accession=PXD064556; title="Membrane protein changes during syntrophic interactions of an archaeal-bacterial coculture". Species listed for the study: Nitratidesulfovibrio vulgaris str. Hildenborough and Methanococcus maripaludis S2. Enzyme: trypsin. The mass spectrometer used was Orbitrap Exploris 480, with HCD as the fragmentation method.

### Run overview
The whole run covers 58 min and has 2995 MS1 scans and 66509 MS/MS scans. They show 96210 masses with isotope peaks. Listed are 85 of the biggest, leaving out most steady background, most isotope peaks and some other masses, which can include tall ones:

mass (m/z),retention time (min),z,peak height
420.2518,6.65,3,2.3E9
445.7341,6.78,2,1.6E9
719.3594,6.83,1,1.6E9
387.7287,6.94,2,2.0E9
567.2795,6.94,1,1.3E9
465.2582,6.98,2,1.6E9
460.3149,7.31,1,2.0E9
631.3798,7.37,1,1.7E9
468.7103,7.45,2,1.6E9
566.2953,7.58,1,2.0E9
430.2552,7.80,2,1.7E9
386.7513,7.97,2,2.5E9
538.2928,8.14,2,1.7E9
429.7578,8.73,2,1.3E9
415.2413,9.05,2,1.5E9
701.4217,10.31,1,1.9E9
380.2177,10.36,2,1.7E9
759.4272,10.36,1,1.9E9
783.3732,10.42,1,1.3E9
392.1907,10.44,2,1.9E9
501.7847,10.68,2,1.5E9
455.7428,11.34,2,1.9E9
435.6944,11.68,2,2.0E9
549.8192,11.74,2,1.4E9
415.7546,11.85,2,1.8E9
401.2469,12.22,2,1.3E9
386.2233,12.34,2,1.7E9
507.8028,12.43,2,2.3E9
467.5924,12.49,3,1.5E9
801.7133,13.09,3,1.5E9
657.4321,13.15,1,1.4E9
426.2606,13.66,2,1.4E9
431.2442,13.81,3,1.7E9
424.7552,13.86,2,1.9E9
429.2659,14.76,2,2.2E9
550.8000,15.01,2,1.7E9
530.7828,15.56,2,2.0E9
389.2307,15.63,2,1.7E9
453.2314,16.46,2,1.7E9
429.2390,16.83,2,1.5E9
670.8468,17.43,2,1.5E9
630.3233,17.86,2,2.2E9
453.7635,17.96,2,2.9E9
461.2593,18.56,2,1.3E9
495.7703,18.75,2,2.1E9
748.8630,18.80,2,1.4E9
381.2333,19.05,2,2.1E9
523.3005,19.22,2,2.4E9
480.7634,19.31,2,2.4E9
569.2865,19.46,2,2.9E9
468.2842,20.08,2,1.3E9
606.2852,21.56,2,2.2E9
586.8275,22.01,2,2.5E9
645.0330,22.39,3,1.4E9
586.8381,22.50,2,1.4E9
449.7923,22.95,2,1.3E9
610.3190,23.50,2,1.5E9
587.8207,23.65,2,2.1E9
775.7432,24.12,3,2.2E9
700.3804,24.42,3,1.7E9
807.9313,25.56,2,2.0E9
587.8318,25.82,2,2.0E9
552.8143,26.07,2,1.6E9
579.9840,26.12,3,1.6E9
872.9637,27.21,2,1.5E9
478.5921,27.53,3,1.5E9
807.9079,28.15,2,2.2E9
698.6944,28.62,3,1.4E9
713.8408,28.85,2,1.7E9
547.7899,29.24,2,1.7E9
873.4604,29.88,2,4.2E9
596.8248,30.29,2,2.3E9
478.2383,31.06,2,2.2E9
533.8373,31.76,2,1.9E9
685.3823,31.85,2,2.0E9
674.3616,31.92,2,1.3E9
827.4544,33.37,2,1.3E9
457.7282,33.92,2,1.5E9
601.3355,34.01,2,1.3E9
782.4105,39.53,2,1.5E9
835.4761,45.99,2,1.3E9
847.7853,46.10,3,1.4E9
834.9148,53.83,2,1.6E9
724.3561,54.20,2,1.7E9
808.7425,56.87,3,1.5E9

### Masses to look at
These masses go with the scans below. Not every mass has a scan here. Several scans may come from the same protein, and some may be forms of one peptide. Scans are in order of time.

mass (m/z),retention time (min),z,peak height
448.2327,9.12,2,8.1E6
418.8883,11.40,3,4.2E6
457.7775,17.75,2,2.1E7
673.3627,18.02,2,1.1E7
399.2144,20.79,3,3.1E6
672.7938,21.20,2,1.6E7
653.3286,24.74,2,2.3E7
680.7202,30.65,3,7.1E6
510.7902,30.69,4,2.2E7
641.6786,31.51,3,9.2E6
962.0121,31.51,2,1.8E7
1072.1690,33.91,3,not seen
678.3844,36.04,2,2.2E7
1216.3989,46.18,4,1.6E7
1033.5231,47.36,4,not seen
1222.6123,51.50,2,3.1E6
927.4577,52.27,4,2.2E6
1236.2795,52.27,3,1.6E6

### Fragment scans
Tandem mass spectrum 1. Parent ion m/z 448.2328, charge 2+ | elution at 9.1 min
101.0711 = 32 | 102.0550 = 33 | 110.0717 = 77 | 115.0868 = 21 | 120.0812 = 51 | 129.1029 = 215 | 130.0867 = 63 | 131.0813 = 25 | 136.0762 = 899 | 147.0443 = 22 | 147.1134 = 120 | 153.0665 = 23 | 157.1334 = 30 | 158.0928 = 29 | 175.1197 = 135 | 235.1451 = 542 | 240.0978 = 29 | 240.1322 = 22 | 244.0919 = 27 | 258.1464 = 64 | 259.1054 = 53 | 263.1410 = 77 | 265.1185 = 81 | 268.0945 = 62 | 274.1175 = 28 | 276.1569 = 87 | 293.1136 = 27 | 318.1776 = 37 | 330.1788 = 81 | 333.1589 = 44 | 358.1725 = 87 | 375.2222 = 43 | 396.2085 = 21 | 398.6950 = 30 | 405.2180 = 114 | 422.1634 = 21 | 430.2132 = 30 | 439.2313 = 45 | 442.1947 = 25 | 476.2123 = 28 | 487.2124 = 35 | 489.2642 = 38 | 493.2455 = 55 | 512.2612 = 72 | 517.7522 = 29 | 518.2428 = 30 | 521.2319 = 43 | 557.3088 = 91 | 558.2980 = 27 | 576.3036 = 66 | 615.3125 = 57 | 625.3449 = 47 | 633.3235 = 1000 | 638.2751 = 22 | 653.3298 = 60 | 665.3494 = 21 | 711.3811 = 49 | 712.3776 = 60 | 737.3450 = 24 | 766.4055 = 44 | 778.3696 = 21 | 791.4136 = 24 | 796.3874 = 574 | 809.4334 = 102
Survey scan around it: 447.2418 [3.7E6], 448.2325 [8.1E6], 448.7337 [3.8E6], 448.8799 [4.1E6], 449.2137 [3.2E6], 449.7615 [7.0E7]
Peptide call: VYGSNVEK
Confidence in the match: 0.99
Peaks accounted for:
ion	m/z
y1 +K	147.1134
y2 +E	276.1569
y3 +V	375.2222
y4 +N	489.2642
y5 +S	576.3036
y6 +G	633.3235
y7 +Y	796.3874
y7^2	398.6950
b2 +VY	263.1410
b5 +GSN	521.2319
y1-H2O	129.1029
y1-NH3	130.0867
y2-H2O	258.1464
y5-H2O	558.2980
y6-H2O	615.3125
y7-H2O	778.3696
a2	235.1451
a5	493.2455
prec-H2O^2	439.2313
int GSN	259.1054
int GSNV	358.1725
imm E	102.0550
imm Y	136.0762
Probable second peptide in the scan: YEQDPSLGHGNK (3+), giving b2 293.1136, y3 318.1776, y5 512.2612, y6 625.3449, y7 712.3776, y8 809.4334

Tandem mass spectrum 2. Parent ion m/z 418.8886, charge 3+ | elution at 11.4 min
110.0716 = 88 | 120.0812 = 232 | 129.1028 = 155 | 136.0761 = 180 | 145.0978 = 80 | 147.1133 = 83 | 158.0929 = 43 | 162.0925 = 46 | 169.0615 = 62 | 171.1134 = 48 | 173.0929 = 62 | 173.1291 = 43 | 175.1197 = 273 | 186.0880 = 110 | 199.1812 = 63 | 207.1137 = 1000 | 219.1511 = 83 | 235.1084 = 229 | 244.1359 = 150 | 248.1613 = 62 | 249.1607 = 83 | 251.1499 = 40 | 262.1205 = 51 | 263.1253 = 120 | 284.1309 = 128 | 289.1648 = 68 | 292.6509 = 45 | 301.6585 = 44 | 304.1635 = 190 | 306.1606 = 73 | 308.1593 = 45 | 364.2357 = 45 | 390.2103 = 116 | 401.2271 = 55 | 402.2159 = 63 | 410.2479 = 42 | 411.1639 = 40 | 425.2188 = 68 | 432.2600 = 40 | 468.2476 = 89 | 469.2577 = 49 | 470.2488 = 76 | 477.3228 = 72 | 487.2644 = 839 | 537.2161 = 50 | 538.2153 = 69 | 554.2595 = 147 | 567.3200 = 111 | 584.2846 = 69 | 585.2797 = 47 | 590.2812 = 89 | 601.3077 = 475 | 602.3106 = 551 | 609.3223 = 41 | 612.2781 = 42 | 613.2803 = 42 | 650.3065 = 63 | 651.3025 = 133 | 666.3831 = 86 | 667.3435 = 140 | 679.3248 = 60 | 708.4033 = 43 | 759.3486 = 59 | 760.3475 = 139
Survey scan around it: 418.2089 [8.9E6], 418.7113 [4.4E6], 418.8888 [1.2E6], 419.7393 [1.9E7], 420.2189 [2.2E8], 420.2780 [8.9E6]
Peptide call: HASDIDALEKR
Confidence in the match: 0.30
Peaks accounted for:
ion	m/z
y1 +R	175.1197
y3 +EK	432.2600
b4	411.1639
y1-NH3	158.0929
imm H	110.0716

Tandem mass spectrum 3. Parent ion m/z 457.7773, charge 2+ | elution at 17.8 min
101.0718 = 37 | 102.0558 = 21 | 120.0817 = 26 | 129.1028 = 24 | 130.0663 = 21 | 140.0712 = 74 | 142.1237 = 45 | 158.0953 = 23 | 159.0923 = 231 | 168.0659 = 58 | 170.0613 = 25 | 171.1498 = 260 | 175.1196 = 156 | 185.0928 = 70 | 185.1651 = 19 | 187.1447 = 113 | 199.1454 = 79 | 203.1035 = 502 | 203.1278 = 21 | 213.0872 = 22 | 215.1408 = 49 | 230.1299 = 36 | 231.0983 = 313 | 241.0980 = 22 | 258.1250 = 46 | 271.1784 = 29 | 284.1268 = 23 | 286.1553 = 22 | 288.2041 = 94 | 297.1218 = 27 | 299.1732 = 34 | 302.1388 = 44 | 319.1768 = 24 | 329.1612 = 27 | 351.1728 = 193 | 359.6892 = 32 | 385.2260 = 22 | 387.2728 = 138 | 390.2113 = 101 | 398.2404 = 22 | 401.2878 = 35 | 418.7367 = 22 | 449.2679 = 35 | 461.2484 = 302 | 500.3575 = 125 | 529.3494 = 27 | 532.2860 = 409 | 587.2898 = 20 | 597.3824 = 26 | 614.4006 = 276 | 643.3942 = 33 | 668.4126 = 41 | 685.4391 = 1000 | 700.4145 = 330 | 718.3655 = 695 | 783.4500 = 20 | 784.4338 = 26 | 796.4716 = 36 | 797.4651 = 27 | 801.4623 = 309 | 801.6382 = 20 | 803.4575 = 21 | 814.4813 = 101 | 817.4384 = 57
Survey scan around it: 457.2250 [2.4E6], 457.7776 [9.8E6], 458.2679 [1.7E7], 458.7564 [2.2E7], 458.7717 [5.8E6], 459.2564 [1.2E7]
Peptide call: ITGNQLLR
Confidence in the match: 0.99
Peaks accounted for:
ion	m/z
y1 +R	175.1196
y2 +L	288.2041
y3 +L	401.2878
y4 +Q	529.3494
y5 +N	643.3942
y6 +G	700.4145
y7 +T	801.4623
b2 +IT	215.1408
y1-NH3	158.0953
y2-NH3	271.1784
y7-H2O	783.4500
y7-NH3	784.4338
a2	187.1447
prec-NH3^2	449.2679
imm Q	101.0718
Probable second peptide in the scan: VVWAAAGSR (2+), giving b2 199.1454, y3 319.1768, b3 385.2260, y4 390.2113, y5 461.2484, y6 532.2860, y7 718.3655, y8 817.4384

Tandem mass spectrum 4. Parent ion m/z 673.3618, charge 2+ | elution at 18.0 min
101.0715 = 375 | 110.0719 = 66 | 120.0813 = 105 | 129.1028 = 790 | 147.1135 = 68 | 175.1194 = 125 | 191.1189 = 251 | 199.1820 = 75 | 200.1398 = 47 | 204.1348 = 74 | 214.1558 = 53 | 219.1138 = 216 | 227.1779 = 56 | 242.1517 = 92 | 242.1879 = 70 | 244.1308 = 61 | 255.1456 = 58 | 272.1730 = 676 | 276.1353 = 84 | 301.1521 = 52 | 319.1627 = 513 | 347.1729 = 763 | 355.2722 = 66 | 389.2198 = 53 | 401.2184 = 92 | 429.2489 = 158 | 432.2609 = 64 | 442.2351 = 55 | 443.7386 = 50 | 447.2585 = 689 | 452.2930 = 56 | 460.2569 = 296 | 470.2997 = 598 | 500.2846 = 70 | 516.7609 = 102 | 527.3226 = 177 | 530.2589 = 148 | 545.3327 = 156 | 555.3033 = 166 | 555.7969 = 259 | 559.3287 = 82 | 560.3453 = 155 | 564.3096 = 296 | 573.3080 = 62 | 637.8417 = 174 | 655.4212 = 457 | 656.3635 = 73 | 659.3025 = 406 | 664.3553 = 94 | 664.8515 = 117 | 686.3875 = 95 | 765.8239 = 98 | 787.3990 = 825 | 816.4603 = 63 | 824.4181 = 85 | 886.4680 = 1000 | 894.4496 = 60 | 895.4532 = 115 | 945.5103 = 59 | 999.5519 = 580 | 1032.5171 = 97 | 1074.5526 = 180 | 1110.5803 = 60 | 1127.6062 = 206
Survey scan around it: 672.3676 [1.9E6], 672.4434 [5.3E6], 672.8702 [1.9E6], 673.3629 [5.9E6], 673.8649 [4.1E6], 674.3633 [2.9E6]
Peptide call: AFQIVKEEEPR
Confidence in the match: 0.99
Peaks accounted for:
ion	m/z
y1 +R	175.1194
y2 +P	272.1730
y3 +E	401.2184
y4 +E	530.2589
y5 +E	659.3025
y6 +K	787.3990
y7 +V	886.4680
y7^2	443.7386
y8 +I	999.5519
y8^2	500.2846
y9 +Q	1127.6062
y9^2	564.3096
y10^2 +F	637.8417
b2 +AF	219.1138
b3 +Q	347.1729
b4 +I	460.2569
b5 +V	559.3287
b7 +KE	816.4603
b8 +E	945.5103
b9 +E	1074.5526
y2-NH3	255.1456
y9-NH3	1110.5803
y9-H2O^2	555.3033
y9-NH3^2	555.7969
a2	191.1189
a4	432.2609
prec-H2O^2	664.3553
prec-NH3^2	664.8515
int QI-CO	214.1558
int QI	242.1517
int FQ	276.1353
int FQI	389.2198
int IVKE	470.2997
imm Q	101.0715
imm F	120.0813

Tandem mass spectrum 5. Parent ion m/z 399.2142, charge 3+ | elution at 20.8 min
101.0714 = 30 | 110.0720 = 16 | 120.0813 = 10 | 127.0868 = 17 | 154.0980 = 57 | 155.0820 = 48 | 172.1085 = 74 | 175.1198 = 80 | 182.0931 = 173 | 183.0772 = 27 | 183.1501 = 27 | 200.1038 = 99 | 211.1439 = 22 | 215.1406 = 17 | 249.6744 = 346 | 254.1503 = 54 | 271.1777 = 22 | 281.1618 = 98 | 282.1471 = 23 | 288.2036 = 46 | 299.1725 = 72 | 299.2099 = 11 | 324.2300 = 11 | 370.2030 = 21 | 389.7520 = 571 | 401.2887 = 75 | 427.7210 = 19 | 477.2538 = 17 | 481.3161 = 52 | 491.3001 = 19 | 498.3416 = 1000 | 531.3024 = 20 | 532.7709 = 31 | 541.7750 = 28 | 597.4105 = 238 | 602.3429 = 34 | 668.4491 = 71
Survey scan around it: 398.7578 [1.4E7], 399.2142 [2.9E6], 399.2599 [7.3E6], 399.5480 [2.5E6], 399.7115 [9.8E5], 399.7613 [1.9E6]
Peptide call: LEVDHAWVAR
Confidence in the match: 0.90
Peaks accounted for:
ion	m/z
y1 +R	175.1198
y4 +WVA	531.3024
y5 +A	602.3429
y6^2 +H	370.2030
y7^2 +D	427.7210
y8^2 +V	477.2538
y9^2 +E	541.7750
y9-H2O^2	532.7709
a2	215.1406
imm H	110.0720
Probable second peptide in the scan: QAVPLLR (2+), giving b2 200.1038, y2 288.2036, b3 299.1725, y3 401.2887, y4 498.3416, y5 597.4105, y6 668.4491

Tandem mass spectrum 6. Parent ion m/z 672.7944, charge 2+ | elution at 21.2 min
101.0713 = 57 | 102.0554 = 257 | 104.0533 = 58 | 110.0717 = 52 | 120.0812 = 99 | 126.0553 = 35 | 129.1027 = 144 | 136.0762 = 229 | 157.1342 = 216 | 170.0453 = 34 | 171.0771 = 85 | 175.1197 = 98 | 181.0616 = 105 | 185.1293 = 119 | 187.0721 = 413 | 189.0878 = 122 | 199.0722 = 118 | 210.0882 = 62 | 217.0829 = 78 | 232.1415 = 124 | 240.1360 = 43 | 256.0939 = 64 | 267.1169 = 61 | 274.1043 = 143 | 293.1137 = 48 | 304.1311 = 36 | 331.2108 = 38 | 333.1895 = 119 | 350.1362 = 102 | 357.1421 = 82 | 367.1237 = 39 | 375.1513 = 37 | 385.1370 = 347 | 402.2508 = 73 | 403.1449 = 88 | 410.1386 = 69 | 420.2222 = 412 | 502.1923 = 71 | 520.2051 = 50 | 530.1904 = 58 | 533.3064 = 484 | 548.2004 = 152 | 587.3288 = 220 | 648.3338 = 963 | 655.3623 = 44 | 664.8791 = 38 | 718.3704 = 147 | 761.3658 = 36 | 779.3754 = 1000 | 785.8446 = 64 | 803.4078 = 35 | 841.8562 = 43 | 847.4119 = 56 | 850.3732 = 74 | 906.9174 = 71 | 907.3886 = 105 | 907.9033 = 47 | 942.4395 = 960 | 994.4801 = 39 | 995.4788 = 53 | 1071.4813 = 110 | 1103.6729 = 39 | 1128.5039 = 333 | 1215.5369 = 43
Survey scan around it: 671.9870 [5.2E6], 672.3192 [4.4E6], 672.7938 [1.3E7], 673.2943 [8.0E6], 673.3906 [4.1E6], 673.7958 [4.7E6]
Peptide call: ESGEYMDLSTGR
Confidence in the match: 0.99
Peaks accounted for:
ion	m/z
y1 +R	175.1197
y2 +G	232.1415
y3 +T	333.1895
y4 +S	420.2222
y5 +L	533.3064
y6 +D	648.3338
y7 +M	779.3754
y8 +Y	942.4395
y9 +E	1071.4813
y10 +G	1128.5039
y11 +S	1215.5369
b2 +ES	217.0829
b3 +G	274.1043
b4 +E	403.1449
y7-H2O	761.3658
b2-H2O	199.0722
b3-H2O	256.0939
b4-H2O	385.1370
b5-H2O	548.2004
a1	102.0554
a2	189.0878
a4	375.1513
int GE	187.0721
int EY	293.1137
int GEY	350.1362
int YMD	410.1386
imm M	104.0533
imm Y	136.0762

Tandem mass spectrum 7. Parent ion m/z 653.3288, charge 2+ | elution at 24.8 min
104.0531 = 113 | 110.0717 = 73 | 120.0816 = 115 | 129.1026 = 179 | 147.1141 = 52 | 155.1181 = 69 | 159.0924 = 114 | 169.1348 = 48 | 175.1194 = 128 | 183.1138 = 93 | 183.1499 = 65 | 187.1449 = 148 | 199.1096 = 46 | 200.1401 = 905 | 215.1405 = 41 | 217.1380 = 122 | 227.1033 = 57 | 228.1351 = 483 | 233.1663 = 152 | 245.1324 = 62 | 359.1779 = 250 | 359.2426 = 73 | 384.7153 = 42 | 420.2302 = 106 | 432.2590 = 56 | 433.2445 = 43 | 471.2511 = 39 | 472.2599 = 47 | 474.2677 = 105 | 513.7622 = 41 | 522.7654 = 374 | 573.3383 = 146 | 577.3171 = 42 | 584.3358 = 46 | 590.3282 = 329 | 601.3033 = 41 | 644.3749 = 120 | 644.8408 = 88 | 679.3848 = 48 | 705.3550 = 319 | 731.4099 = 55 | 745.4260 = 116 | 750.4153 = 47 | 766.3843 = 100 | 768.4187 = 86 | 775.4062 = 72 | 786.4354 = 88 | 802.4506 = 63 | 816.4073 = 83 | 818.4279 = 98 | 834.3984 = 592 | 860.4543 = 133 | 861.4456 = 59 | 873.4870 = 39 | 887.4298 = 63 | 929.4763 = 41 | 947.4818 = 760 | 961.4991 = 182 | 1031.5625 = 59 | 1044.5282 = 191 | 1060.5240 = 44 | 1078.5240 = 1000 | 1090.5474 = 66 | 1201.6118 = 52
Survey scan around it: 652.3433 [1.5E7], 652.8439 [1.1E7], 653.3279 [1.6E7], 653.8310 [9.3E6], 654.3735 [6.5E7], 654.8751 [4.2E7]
Peptide call: NIMLEDGTGSIR
Confidence in the match: 0.99
Peaks accounted for:
ion	m/z
y1 +R	175.1194
y4 +GSI	432.2590
y6 +GT	590.3282
y7 +D	705.3550
y8 +E	834.3984
y9 +L	947.4818
y10 +M	1078.5240
b2 +NI	228.1351
b3 +M	359.1779
b4 +L	472.2599
b5 +E	601.3033
y9-H2O	929.4763
a2	200.1401
int IM-CO	217.1380
int IM	245.1324
imm M	104.0531

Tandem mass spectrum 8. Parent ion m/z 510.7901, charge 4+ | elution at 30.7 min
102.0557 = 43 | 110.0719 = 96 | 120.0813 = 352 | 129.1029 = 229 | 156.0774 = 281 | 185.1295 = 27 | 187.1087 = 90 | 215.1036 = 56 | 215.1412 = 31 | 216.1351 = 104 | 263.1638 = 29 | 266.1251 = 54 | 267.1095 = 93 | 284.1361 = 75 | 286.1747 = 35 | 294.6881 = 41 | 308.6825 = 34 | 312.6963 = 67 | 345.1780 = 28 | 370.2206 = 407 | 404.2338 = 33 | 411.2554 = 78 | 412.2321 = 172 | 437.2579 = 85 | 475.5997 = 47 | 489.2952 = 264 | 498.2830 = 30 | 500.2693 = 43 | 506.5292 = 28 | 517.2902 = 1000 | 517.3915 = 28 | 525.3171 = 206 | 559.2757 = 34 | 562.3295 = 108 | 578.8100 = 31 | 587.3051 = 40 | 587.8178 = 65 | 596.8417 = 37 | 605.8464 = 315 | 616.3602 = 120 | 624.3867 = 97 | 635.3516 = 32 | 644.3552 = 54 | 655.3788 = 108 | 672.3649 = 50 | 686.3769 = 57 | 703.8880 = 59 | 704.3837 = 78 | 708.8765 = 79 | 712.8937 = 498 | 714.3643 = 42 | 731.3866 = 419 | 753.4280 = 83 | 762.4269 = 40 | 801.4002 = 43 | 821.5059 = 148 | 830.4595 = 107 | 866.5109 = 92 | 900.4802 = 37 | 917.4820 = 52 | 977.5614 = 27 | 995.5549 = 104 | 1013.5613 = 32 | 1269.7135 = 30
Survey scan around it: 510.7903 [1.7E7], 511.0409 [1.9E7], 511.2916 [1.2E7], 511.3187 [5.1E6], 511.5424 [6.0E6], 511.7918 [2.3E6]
Peptide call: RVNFVDVSKELEVLKQH
Confidence in the match: 0.99
Peaks accounted for:
ion	m/z
y1 +H	156.0774
y2 +Q	284.1361
y3 +K	412.2321
y4 +L	525.3171
y4^2	263.1638
y5 +V	624.3867
y5^2	312.6963
y6 +E	753.4280
y7 +L	866.5109
y8 +E	995.5549
y8^2	498.2830
y9^2 +K	562.3295
y10^2 +S	605.8464
y10^3	404.2338
y11^2 +V	655.3788
y11^3	437.2579
y12^2 +D	712.8937
y12^3	475.5997
y13^2 +V	762.4269
b3 +RVN	370.2206
b4 +F	517.2902
b5 +V	616.3602
b5^2	308.6825
b6 +D	731.3866
b7 +V	830.4595
b8 +S	917.4820
b10^2 +KE	587.8178
b11^2 +L	644.3552
b12^2 +E	708.8765
y2-H2O	266.1251
y2-NH3	267.1095
y10-H2O^2	596.8417
y12-H2O^2	703.8880
y12-NH3^2	704.3837
b4-NH3	500.2693
b6-NH3	714.3643
b10-H2O^2	578.8100
b11-H2O	1269.7135
b11-H2O^2	635.3516
a4	489.2952
prec-NH3^4	506.5292
int VS	187.1087
int VD	215.1036
int SK	216.1351
int SKE	345.1780
imm E	102.0557
imm H	110.0719
imm F	120.0813

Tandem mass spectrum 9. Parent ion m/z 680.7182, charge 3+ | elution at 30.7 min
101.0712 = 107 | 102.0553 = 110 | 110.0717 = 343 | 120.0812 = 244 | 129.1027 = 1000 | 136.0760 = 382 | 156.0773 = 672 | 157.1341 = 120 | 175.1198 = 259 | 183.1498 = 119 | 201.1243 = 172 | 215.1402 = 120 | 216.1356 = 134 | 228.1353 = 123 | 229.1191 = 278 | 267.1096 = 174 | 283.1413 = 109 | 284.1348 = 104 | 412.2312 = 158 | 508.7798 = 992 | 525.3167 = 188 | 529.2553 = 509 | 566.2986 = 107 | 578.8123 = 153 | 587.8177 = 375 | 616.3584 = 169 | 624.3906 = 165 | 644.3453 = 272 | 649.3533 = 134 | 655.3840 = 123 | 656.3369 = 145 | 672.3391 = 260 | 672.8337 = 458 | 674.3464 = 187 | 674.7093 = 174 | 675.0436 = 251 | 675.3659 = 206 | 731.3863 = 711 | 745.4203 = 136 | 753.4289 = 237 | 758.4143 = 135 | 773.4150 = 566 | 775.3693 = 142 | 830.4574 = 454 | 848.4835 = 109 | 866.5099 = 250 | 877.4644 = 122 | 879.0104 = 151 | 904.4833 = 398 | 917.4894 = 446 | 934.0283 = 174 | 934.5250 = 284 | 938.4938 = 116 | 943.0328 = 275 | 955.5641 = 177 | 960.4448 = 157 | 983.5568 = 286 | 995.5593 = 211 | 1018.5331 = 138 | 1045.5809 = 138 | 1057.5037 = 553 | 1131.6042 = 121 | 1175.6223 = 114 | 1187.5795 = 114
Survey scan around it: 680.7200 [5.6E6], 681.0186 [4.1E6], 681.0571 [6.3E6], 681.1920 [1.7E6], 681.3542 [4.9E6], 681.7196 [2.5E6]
The same neutral mass as scan 8, at another charge and at about the same time. Recurring here: that scan's y2, y3, y4, y5, y6, y7, y8 and y11^2.
Peptide call: RVNFVDVSKELEVLKQH
Confidence in the match: 0.99
Peaks accounted for:
ion	m/z
y1 +H	156.0773
y2 +Q	284.1348
y3 +K	412.2312
y4 +L	525.3167
y5 +V	624.3906
y6 +E	753.4289
y7 +L	866.5099
y8 +E	995.5593
y11^2 +VSK	655.3840
b5	616.3584
b6 +D	731.3863
b7 +V	830.4574
b8 +S	917.4894
b9 +K	1045.5809
b10^2 +E	587.8177
b13^2 +LEV	758.4143
b15^2 +LK	879.0104
b16^2 +Q	943.0328
y2-NH3	267.1096
b10-H2O^2	578.8123
b16-H2O^2	934.0283
b16-NH3^2	934.5250
prec-H2O^3	674.7093
prec-NH3^3	675.0436
int EV-CO	201.1243
int SK	216.1356
int EV	229.1191
imm Q	101.0712
imm E	102.0553
imm H	110.0717
imm F	120.0812
Probable second peptide in the scan: RVMWTVPLPGQMGFHQR (3+), giving y1 175.1198, b5 674.3464, b6 773.4150, y6 775.3693, y8 960.4448, b8 983.5568, y9 1057.5037

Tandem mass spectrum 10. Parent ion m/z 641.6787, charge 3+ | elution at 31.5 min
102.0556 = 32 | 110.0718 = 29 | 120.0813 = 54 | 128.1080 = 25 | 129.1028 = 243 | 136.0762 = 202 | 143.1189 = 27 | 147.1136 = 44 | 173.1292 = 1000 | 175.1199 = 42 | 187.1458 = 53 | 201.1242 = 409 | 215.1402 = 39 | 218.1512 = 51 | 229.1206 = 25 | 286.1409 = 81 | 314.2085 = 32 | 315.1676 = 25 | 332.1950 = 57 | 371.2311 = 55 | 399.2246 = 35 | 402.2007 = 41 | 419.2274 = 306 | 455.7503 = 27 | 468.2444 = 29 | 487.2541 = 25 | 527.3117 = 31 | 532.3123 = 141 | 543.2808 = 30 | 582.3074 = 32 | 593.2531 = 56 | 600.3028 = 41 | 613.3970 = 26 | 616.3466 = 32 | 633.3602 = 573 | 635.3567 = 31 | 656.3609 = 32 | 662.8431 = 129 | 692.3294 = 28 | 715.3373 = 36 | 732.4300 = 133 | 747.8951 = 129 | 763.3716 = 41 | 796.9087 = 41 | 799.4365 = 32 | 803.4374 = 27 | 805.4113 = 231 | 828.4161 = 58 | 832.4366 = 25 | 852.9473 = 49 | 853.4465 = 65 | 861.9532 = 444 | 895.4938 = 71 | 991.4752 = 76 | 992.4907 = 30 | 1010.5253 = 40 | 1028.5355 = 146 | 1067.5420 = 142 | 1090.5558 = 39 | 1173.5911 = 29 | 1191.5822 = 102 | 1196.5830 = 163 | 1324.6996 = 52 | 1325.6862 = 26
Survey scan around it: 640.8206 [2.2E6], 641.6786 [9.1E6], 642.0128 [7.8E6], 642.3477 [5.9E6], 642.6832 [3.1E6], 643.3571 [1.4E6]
Peptide call: SILDGLKEGDYVTISNAK
Confidence in the match: 0.99
Peaks accounted for:
ion	m/z
y1 +K	147.1136
y2 +A	218.1512
y3 +N	332.1950
y4 +S	419.2274
y5 +I	532.3123
y6 +T	633.3602
y7 +V	732.4300
y8 +Y	895.4938
y9 +D	1010.5253
y10 +G	1067.5420
y11 +E	1196.5830
y12^2 +K	662.8431
y14^2 +GL	747.8951
y15^2 +D	805.4113
y16^2 +L	861.9532
b2 +SI	201.1242
b3 +L	314.2085
b10	1028.5355
b16^2	853.4465
y1-H2O	129.1028
y3-NH3	315.1676
y4-NH3	402.2007
y16-H2O^2	852.9473
b5-H2O	468.2444
b11-H2O	1173.5911
a2	173.1292
int TI-CO	187.1458
int TI	215.1402
int LD	229.1206
int LDG	286.1409
int LKE	371.2311
int ILDG	399.2246
imm E	102.0556
imm Y	136.0762

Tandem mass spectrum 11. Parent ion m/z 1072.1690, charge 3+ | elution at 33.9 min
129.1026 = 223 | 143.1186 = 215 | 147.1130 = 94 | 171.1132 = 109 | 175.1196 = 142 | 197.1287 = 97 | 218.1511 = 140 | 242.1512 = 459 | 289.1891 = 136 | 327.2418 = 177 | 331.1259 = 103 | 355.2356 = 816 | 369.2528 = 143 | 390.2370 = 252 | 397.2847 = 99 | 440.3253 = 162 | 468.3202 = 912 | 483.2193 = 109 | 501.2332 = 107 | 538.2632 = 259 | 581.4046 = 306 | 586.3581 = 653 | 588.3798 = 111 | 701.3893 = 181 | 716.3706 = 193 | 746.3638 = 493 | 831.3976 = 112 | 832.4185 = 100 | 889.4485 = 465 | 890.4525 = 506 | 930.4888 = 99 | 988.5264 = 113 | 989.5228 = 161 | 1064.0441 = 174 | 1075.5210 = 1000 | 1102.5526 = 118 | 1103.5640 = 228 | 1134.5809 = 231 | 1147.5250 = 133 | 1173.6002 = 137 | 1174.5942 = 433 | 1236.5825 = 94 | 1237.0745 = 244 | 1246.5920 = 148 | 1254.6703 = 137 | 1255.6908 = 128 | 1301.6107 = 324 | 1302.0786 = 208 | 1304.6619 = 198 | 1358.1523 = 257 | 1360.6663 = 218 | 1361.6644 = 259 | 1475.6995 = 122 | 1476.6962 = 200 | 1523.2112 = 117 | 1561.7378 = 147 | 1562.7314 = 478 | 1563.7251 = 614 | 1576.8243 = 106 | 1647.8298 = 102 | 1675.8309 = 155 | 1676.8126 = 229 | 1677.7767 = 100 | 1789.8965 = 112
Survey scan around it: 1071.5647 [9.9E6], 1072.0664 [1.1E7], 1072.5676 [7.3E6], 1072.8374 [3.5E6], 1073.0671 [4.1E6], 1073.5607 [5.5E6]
Peptide call: GLSGGEIESETDIQHDDSGIVPFDLANQDR
Confidence in the match: 0.90
Peaks accounted for:
ion	m/z
y1 +R	175.1196
y6	716.3706
y7 +D	831.3976
y9 +PF	1075.5210
y9^2	538.2632
y10 +V	1174.5942
y22^2	1236.5825
b2 +GL	171.1132
b6	501.2332
b6-H2O	483.2193
a2	143.1186
y22^2 isotope	1237.0745
Probable second peptide in the scan: AAVILISDGEANVGMDPVTAAK (2+), giving y1 147.1130, y2 218.1511, b3 242.1512, y3 289.1891, b4 355.2356, y4 390.2370, b5 468.3202, b6 581.4046, y6 586.3581, y7 701.3893, y9 889.4485, y11 1102.5526, y12 1173.6002

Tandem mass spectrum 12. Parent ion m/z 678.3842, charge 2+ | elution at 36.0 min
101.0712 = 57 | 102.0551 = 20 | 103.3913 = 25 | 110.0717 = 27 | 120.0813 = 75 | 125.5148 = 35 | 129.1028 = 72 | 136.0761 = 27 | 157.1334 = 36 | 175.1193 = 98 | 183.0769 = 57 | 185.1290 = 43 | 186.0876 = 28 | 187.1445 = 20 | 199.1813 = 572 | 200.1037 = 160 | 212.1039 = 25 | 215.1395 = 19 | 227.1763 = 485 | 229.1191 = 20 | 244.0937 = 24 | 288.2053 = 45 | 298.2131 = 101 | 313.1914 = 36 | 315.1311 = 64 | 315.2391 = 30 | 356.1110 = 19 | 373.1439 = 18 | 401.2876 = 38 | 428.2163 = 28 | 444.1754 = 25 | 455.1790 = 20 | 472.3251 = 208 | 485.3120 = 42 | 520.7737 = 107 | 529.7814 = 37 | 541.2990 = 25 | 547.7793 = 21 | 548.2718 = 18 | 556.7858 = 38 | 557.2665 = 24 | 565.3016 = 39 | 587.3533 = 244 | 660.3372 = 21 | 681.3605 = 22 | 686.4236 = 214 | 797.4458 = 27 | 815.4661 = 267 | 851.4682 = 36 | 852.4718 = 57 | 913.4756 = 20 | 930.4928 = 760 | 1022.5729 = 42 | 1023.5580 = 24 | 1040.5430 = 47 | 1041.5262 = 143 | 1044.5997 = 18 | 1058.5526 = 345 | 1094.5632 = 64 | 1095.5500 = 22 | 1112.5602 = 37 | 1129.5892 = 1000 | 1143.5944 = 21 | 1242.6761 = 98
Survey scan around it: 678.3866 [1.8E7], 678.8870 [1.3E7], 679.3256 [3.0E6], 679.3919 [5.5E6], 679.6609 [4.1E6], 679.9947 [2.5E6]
Peptide call: ILAQDEVDALLR
Confidence in the match: 0.99
Peaks accounted for:
ion	m/z
y1 +R	175.1193
y2 +L	288.2053
y3 +L	401.2876
y4 +A	472.3251
y5 +D	587.3533
y6 +V	686.4236
y7 +E	815.4661
y8 +D	930.4928
y9 +Q	1058.5526
y9^2	529.7814
y10 +A	1129.5892
y10^2	565.3016
y11 +L	1242.6761
b2 +IL	227.1763
b3 +A	298.2131
b5 +QD	541.2990
y7-H2O	797.4458
y8-NH3	913.4756
y9-H2O	1040.5430
y9-NH3	1041.5262
y9-H2O^2	520.7737
y10-NH3	1112.5602
y10-NH3^2	556.7858
a2	199.1813
int LA-CO	157.1334
int LA	185.1290
int AQ	200.1037
int EV	229.1191
int QD	244.0937
int AQD	315.1311
int LAQD	428.2163
int AQDE	444.1754
imm Q	101.0712
imm E	102.0551

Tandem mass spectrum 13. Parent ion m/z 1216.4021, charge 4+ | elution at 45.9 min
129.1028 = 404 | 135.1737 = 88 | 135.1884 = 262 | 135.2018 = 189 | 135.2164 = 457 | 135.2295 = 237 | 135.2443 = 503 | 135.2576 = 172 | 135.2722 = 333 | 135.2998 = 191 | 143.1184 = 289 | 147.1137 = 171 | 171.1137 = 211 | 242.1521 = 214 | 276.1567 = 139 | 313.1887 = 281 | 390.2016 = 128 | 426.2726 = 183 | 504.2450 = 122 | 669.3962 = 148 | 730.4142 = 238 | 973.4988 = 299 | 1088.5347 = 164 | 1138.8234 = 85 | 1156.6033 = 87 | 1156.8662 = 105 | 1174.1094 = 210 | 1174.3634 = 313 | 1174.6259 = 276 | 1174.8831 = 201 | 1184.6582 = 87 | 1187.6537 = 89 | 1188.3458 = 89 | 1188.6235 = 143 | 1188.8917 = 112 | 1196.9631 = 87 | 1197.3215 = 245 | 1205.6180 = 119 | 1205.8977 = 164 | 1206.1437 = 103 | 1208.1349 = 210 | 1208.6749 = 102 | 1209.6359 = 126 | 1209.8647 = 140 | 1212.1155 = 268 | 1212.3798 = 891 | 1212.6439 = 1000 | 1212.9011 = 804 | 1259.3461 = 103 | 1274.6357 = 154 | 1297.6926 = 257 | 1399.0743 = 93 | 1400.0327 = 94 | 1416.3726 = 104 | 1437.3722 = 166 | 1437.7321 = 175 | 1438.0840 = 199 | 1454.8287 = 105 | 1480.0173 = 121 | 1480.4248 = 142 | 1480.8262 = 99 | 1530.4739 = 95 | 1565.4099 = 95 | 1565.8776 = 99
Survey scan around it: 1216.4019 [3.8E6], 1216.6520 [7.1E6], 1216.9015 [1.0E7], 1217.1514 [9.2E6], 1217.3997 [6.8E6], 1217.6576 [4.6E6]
Peptide call: unidentified

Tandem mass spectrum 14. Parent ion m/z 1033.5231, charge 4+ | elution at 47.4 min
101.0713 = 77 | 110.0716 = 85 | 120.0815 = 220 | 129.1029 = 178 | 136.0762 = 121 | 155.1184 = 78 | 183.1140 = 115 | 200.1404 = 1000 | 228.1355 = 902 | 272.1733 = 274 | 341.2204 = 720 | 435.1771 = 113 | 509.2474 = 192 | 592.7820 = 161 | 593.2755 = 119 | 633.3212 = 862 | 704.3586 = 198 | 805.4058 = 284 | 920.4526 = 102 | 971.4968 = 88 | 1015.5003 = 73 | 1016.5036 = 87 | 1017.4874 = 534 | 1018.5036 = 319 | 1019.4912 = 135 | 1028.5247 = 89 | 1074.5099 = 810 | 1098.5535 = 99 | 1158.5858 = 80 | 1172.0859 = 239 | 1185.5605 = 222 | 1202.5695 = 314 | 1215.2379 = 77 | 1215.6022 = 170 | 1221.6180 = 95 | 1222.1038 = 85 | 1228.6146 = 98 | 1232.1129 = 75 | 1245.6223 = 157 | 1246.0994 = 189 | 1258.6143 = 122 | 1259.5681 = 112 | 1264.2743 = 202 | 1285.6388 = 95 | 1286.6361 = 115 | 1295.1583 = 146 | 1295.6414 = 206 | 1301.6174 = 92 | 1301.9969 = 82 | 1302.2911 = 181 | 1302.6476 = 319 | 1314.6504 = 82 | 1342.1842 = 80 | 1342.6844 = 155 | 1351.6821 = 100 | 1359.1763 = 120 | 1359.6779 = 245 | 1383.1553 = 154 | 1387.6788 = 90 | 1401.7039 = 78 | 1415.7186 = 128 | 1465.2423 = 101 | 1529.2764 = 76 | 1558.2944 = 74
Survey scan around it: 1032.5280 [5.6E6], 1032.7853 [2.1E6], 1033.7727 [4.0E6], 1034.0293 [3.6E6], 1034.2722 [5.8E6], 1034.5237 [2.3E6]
Peptide call: unidentified

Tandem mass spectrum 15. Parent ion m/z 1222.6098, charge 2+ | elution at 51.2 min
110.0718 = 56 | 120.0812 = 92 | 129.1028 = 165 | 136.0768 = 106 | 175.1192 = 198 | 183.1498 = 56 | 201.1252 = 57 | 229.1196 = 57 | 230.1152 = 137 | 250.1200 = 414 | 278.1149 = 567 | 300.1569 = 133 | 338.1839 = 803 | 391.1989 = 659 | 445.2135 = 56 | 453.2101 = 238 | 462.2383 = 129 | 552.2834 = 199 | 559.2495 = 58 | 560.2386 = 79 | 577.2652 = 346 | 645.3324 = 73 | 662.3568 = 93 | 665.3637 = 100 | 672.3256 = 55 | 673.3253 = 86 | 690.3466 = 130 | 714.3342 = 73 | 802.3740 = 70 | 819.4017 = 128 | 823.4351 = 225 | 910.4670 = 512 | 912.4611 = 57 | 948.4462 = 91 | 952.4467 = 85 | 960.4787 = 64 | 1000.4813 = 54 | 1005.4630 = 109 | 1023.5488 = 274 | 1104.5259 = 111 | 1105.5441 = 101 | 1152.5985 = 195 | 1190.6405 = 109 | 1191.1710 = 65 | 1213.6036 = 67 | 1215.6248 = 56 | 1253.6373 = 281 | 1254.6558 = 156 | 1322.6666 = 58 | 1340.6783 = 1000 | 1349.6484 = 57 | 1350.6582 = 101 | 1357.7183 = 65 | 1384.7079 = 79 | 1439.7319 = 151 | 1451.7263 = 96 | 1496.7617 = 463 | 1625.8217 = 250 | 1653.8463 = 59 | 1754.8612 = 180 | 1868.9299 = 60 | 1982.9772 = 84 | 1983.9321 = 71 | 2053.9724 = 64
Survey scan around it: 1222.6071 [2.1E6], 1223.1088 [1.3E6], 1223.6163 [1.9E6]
Peptide call: NYIADLEEGVSTEISGTIVDYR
Confidence in the match: 0.99
Peaks accounted for:
ion	m/z
y1 +R	175.1192
y2 +Y	338.1839
y3 +D	453.2101
y4 +V	552.2834
y5 +I	665.3637
y7 +GT	823.4351
y8 +S	910.4670
y9 +I	1023.5488
y10 +E	1152.5985
y11 +T	1253.6373
y12 +S	1340.6783
y13 +V	1439.7319
y14 +G	1496.7617
y15 +E	1625.8217
y16 +E	1754.8612
y18 +DL	1982.9772
y19 +A	2053.9724
b2 +NY	278.1149
b3 +I	391.1989
b4 +A	462.2383
b5 +D	577.2652
b6 +L	690.3466
b7 +E	819.4017
b8 +E	948.4462
b9 +G	1005.4630
b10 +V	1104.5259
y12-H2O	1322.6666
b4-NH3	445.2135
b5-H2O	559.2495
b5-NH3	560.2386
b6-H2O	672.3256
b6-NH3	673.3253
b7-NH3	802.3740
a2	250.1200
a6	662.3568
prec-H2O^2	1213.6036
int IS	201.1252
int DL	229.1196
int IAD	300.1569
imm Y	136.0768

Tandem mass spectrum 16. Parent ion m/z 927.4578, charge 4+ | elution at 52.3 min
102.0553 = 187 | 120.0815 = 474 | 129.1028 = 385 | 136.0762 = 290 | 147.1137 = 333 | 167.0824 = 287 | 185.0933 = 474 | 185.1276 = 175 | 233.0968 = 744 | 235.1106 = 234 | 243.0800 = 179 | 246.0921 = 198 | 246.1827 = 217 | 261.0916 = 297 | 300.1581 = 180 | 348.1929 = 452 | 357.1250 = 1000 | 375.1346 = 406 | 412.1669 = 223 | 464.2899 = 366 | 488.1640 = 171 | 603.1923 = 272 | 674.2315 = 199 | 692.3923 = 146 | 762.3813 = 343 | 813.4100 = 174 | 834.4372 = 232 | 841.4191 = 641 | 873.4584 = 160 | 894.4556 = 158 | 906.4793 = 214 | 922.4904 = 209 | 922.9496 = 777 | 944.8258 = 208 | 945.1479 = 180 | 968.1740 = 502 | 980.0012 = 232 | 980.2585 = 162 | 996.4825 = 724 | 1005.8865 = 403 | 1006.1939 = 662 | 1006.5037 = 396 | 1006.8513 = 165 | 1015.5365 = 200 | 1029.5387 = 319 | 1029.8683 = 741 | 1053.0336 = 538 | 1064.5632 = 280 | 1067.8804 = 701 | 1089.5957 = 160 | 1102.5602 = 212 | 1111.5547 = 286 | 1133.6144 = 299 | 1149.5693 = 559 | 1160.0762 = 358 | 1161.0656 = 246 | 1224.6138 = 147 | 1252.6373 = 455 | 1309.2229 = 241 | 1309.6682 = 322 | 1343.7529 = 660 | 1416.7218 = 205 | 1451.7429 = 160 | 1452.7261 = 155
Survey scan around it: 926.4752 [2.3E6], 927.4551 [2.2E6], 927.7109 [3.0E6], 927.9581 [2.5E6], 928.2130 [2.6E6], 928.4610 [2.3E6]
Peptide call: EMNMDALADVLGKDVLFYGTPSFRNDDLDFAVK
Confidence in the match: 0.99
Peaks accounted for:
ion	m/z
y1 +K	147.1137
y2 +V	246.1827
y4 +FA	464.2899
y13^2	762.3813
y15^2 +GT	841.4191
y16^2 +Y	922.9496
y17^2 +F	996.4825
y18^2 +L	1053.0336
y19^2 +V	1102.5602
y20^2 +D	1160.0762
y22^2 +GK	1252.6373
y26^2	1451.7429
y28^3 +AL	1029.5387
y29^3 +D	1067.8804
y30^3 +M	1111.5547
y31^3 +N	1149.5693
b2 +EM	261.0916
b3 +N	375.1346
y1-H2O	129.1028
b2-H2O	243.0800
b3-H2O	357.1250
b4-H2O	488.1640
b5-H2O	603.1923
b6-H2O	674.2315
a1	102.0553
a2	233.0968
int PS-H2O	167.0824
int PS	185.0933
int AL	185.1276
int SF	235.1106
int MN	246.0921
int DAL	300.1581
imm F	120.0815
imm Y	136.0762
y28^3 isotope	1029.8683

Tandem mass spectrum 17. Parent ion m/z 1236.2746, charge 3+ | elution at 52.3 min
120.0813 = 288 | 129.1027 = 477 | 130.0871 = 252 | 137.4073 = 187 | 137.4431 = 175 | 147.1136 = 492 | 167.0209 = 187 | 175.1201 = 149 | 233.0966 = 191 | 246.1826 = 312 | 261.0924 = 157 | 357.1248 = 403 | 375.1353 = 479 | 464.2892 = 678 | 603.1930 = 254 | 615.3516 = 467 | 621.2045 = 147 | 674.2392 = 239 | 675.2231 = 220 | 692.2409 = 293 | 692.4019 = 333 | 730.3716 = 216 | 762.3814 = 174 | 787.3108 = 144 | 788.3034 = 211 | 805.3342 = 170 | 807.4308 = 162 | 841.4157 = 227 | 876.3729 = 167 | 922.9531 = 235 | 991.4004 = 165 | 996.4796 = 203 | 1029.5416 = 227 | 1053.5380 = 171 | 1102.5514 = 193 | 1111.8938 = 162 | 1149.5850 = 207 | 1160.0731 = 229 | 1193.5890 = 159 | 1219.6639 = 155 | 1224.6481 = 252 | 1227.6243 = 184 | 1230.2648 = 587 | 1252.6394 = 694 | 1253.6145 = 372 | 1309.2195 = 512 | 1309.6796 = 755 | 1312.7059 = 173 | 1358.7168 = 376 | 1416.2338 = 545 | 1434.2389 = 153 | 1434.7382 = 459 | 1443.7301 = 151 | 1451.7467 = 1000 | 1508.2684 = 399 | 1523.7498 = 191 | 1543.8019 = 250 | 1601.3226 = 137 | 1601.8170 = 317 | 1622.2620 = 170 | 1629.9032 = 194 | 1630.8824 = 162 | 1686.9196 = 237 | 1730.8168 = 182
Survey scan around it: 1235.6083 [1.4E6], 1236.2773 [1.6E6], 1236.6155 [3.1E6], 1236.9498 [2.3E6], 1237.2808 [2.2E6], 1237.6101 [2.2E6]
The same neutral mass as scan 16, at another charge and at about the same time. Shared peaks include that scan's y13^2, y15^2, y16^2, y17^2, y19^2, y20^2, y22^2 and y26^2.
Peptide call: EMNMDALADVLGKDVLFYGTPSFRNDDLDFAVK
Confidence in the match: 0.99
Peaks accounted for:
ion	m/z
y1 +K	147.1136
y2 +V	246.1826
y4 +FA	464.2892
y6 +LD	692.4019
y7 +D	807.4308
y13	1523.7498
y13^2	762.3814
y15^2 +GT	841.4157
y16^2 +Y	922.9531
y17^2 +F	996.4796
y19^2 +VL	1102.5514
y20^2 +D	1160.0731
y22^2 +GK	1252.6394
y24^2 +VL	1358.7168
y25^2 +D	1416.2338
y26^2 +A	1451.7467
y27^2 +L	1508.2684
y28^2 +A	1543.8019
y29^2 +D	1601.3226
b2 +EM	261.0924
b3 +N	375.1353
b5 +MD	621.2045
b6 +A	692.2409
b7 +L	805.3342
b8 +A	876.3729
b9 +D	991.4004
b29^2	1622.2620
y1-H2O	129.1027
y1-NH3	130.0871
b3-H2O	357.1248
b5-H2O	603.1930
b6-H2O	674.2392
b6-NH3	675.2231
b7-H2O	787.3108
b7-NH3	788.3034
a2	233.0966
prec-H2O^3	1230.2648
imm F	120.0813
y29^2 isotope	1601.8170

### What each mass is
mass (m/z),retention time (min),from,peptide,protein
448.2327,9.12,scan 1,VYGSNVEK,rpa
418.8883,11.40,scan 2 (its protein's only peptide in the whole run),HASDIDALEKR (only a guess),"Membrane protein, putative (Q726U4), if the peptide is right (rests on one peptide)"
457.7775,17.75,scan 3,ITGNQLLR,fliM
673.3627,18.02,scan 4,AFQIVKEEEPR,fliM
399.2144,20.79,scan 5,LEVDHAWVAR,fliM
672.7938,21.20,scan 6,ESGEYMDLSTGR,rpa
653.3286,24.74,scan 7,NIMLEDGTGSIR,rpa
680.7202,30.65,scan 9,RVNFVDVSKELEVLKQH,rpa
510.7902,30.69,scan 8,RVNFVDVSKELEVLKQH,rpa
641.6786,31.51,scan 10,SILDGLKEGDYVTISNAK,rpa
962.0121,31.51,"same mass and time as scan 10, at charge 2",SILDGLKEGDYVTISNAK,rpa
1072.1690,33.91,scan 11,GLSGGEIESETDIQHDDSGIVPFDLANQDR,fliM
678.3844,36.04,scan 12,ILAQDEVDALLR,fliM
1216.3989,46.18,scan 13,unknown,-
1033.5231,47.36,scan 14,unknown,-
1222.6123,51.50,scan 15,NYIADLEEGVSTEISGTIVDYR,rpa
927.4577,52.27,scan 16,EMNMDALADVLGKDVLFYGTPSFRNDDLDFAVK,rpa
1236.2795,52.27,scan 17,EMNMDALADVLGKDVLFYGTPSFRNDDLDFAVK,rpa

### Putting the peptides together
- Scans 1, 6, 7, 8, 9, 10, 15, 16 and 17: 7 peptides of Replication protein A (rpa, Q6LYF9, Methanococcus maripaludis). These scans cover residues 336-353, 433-444, 471-482, 500-521, 575-582 and 593-642 of its 642 residues.
- Scans 3, 4, 5, 11 and 12: 5 peptides of Flagellar motor switch protein FliM (fliM, Q72DL9, Nitratidesulfovibrio vulgaris). These scans cover residues 4-45, 238-247, 268-275 and 314-324 of its 326 residues.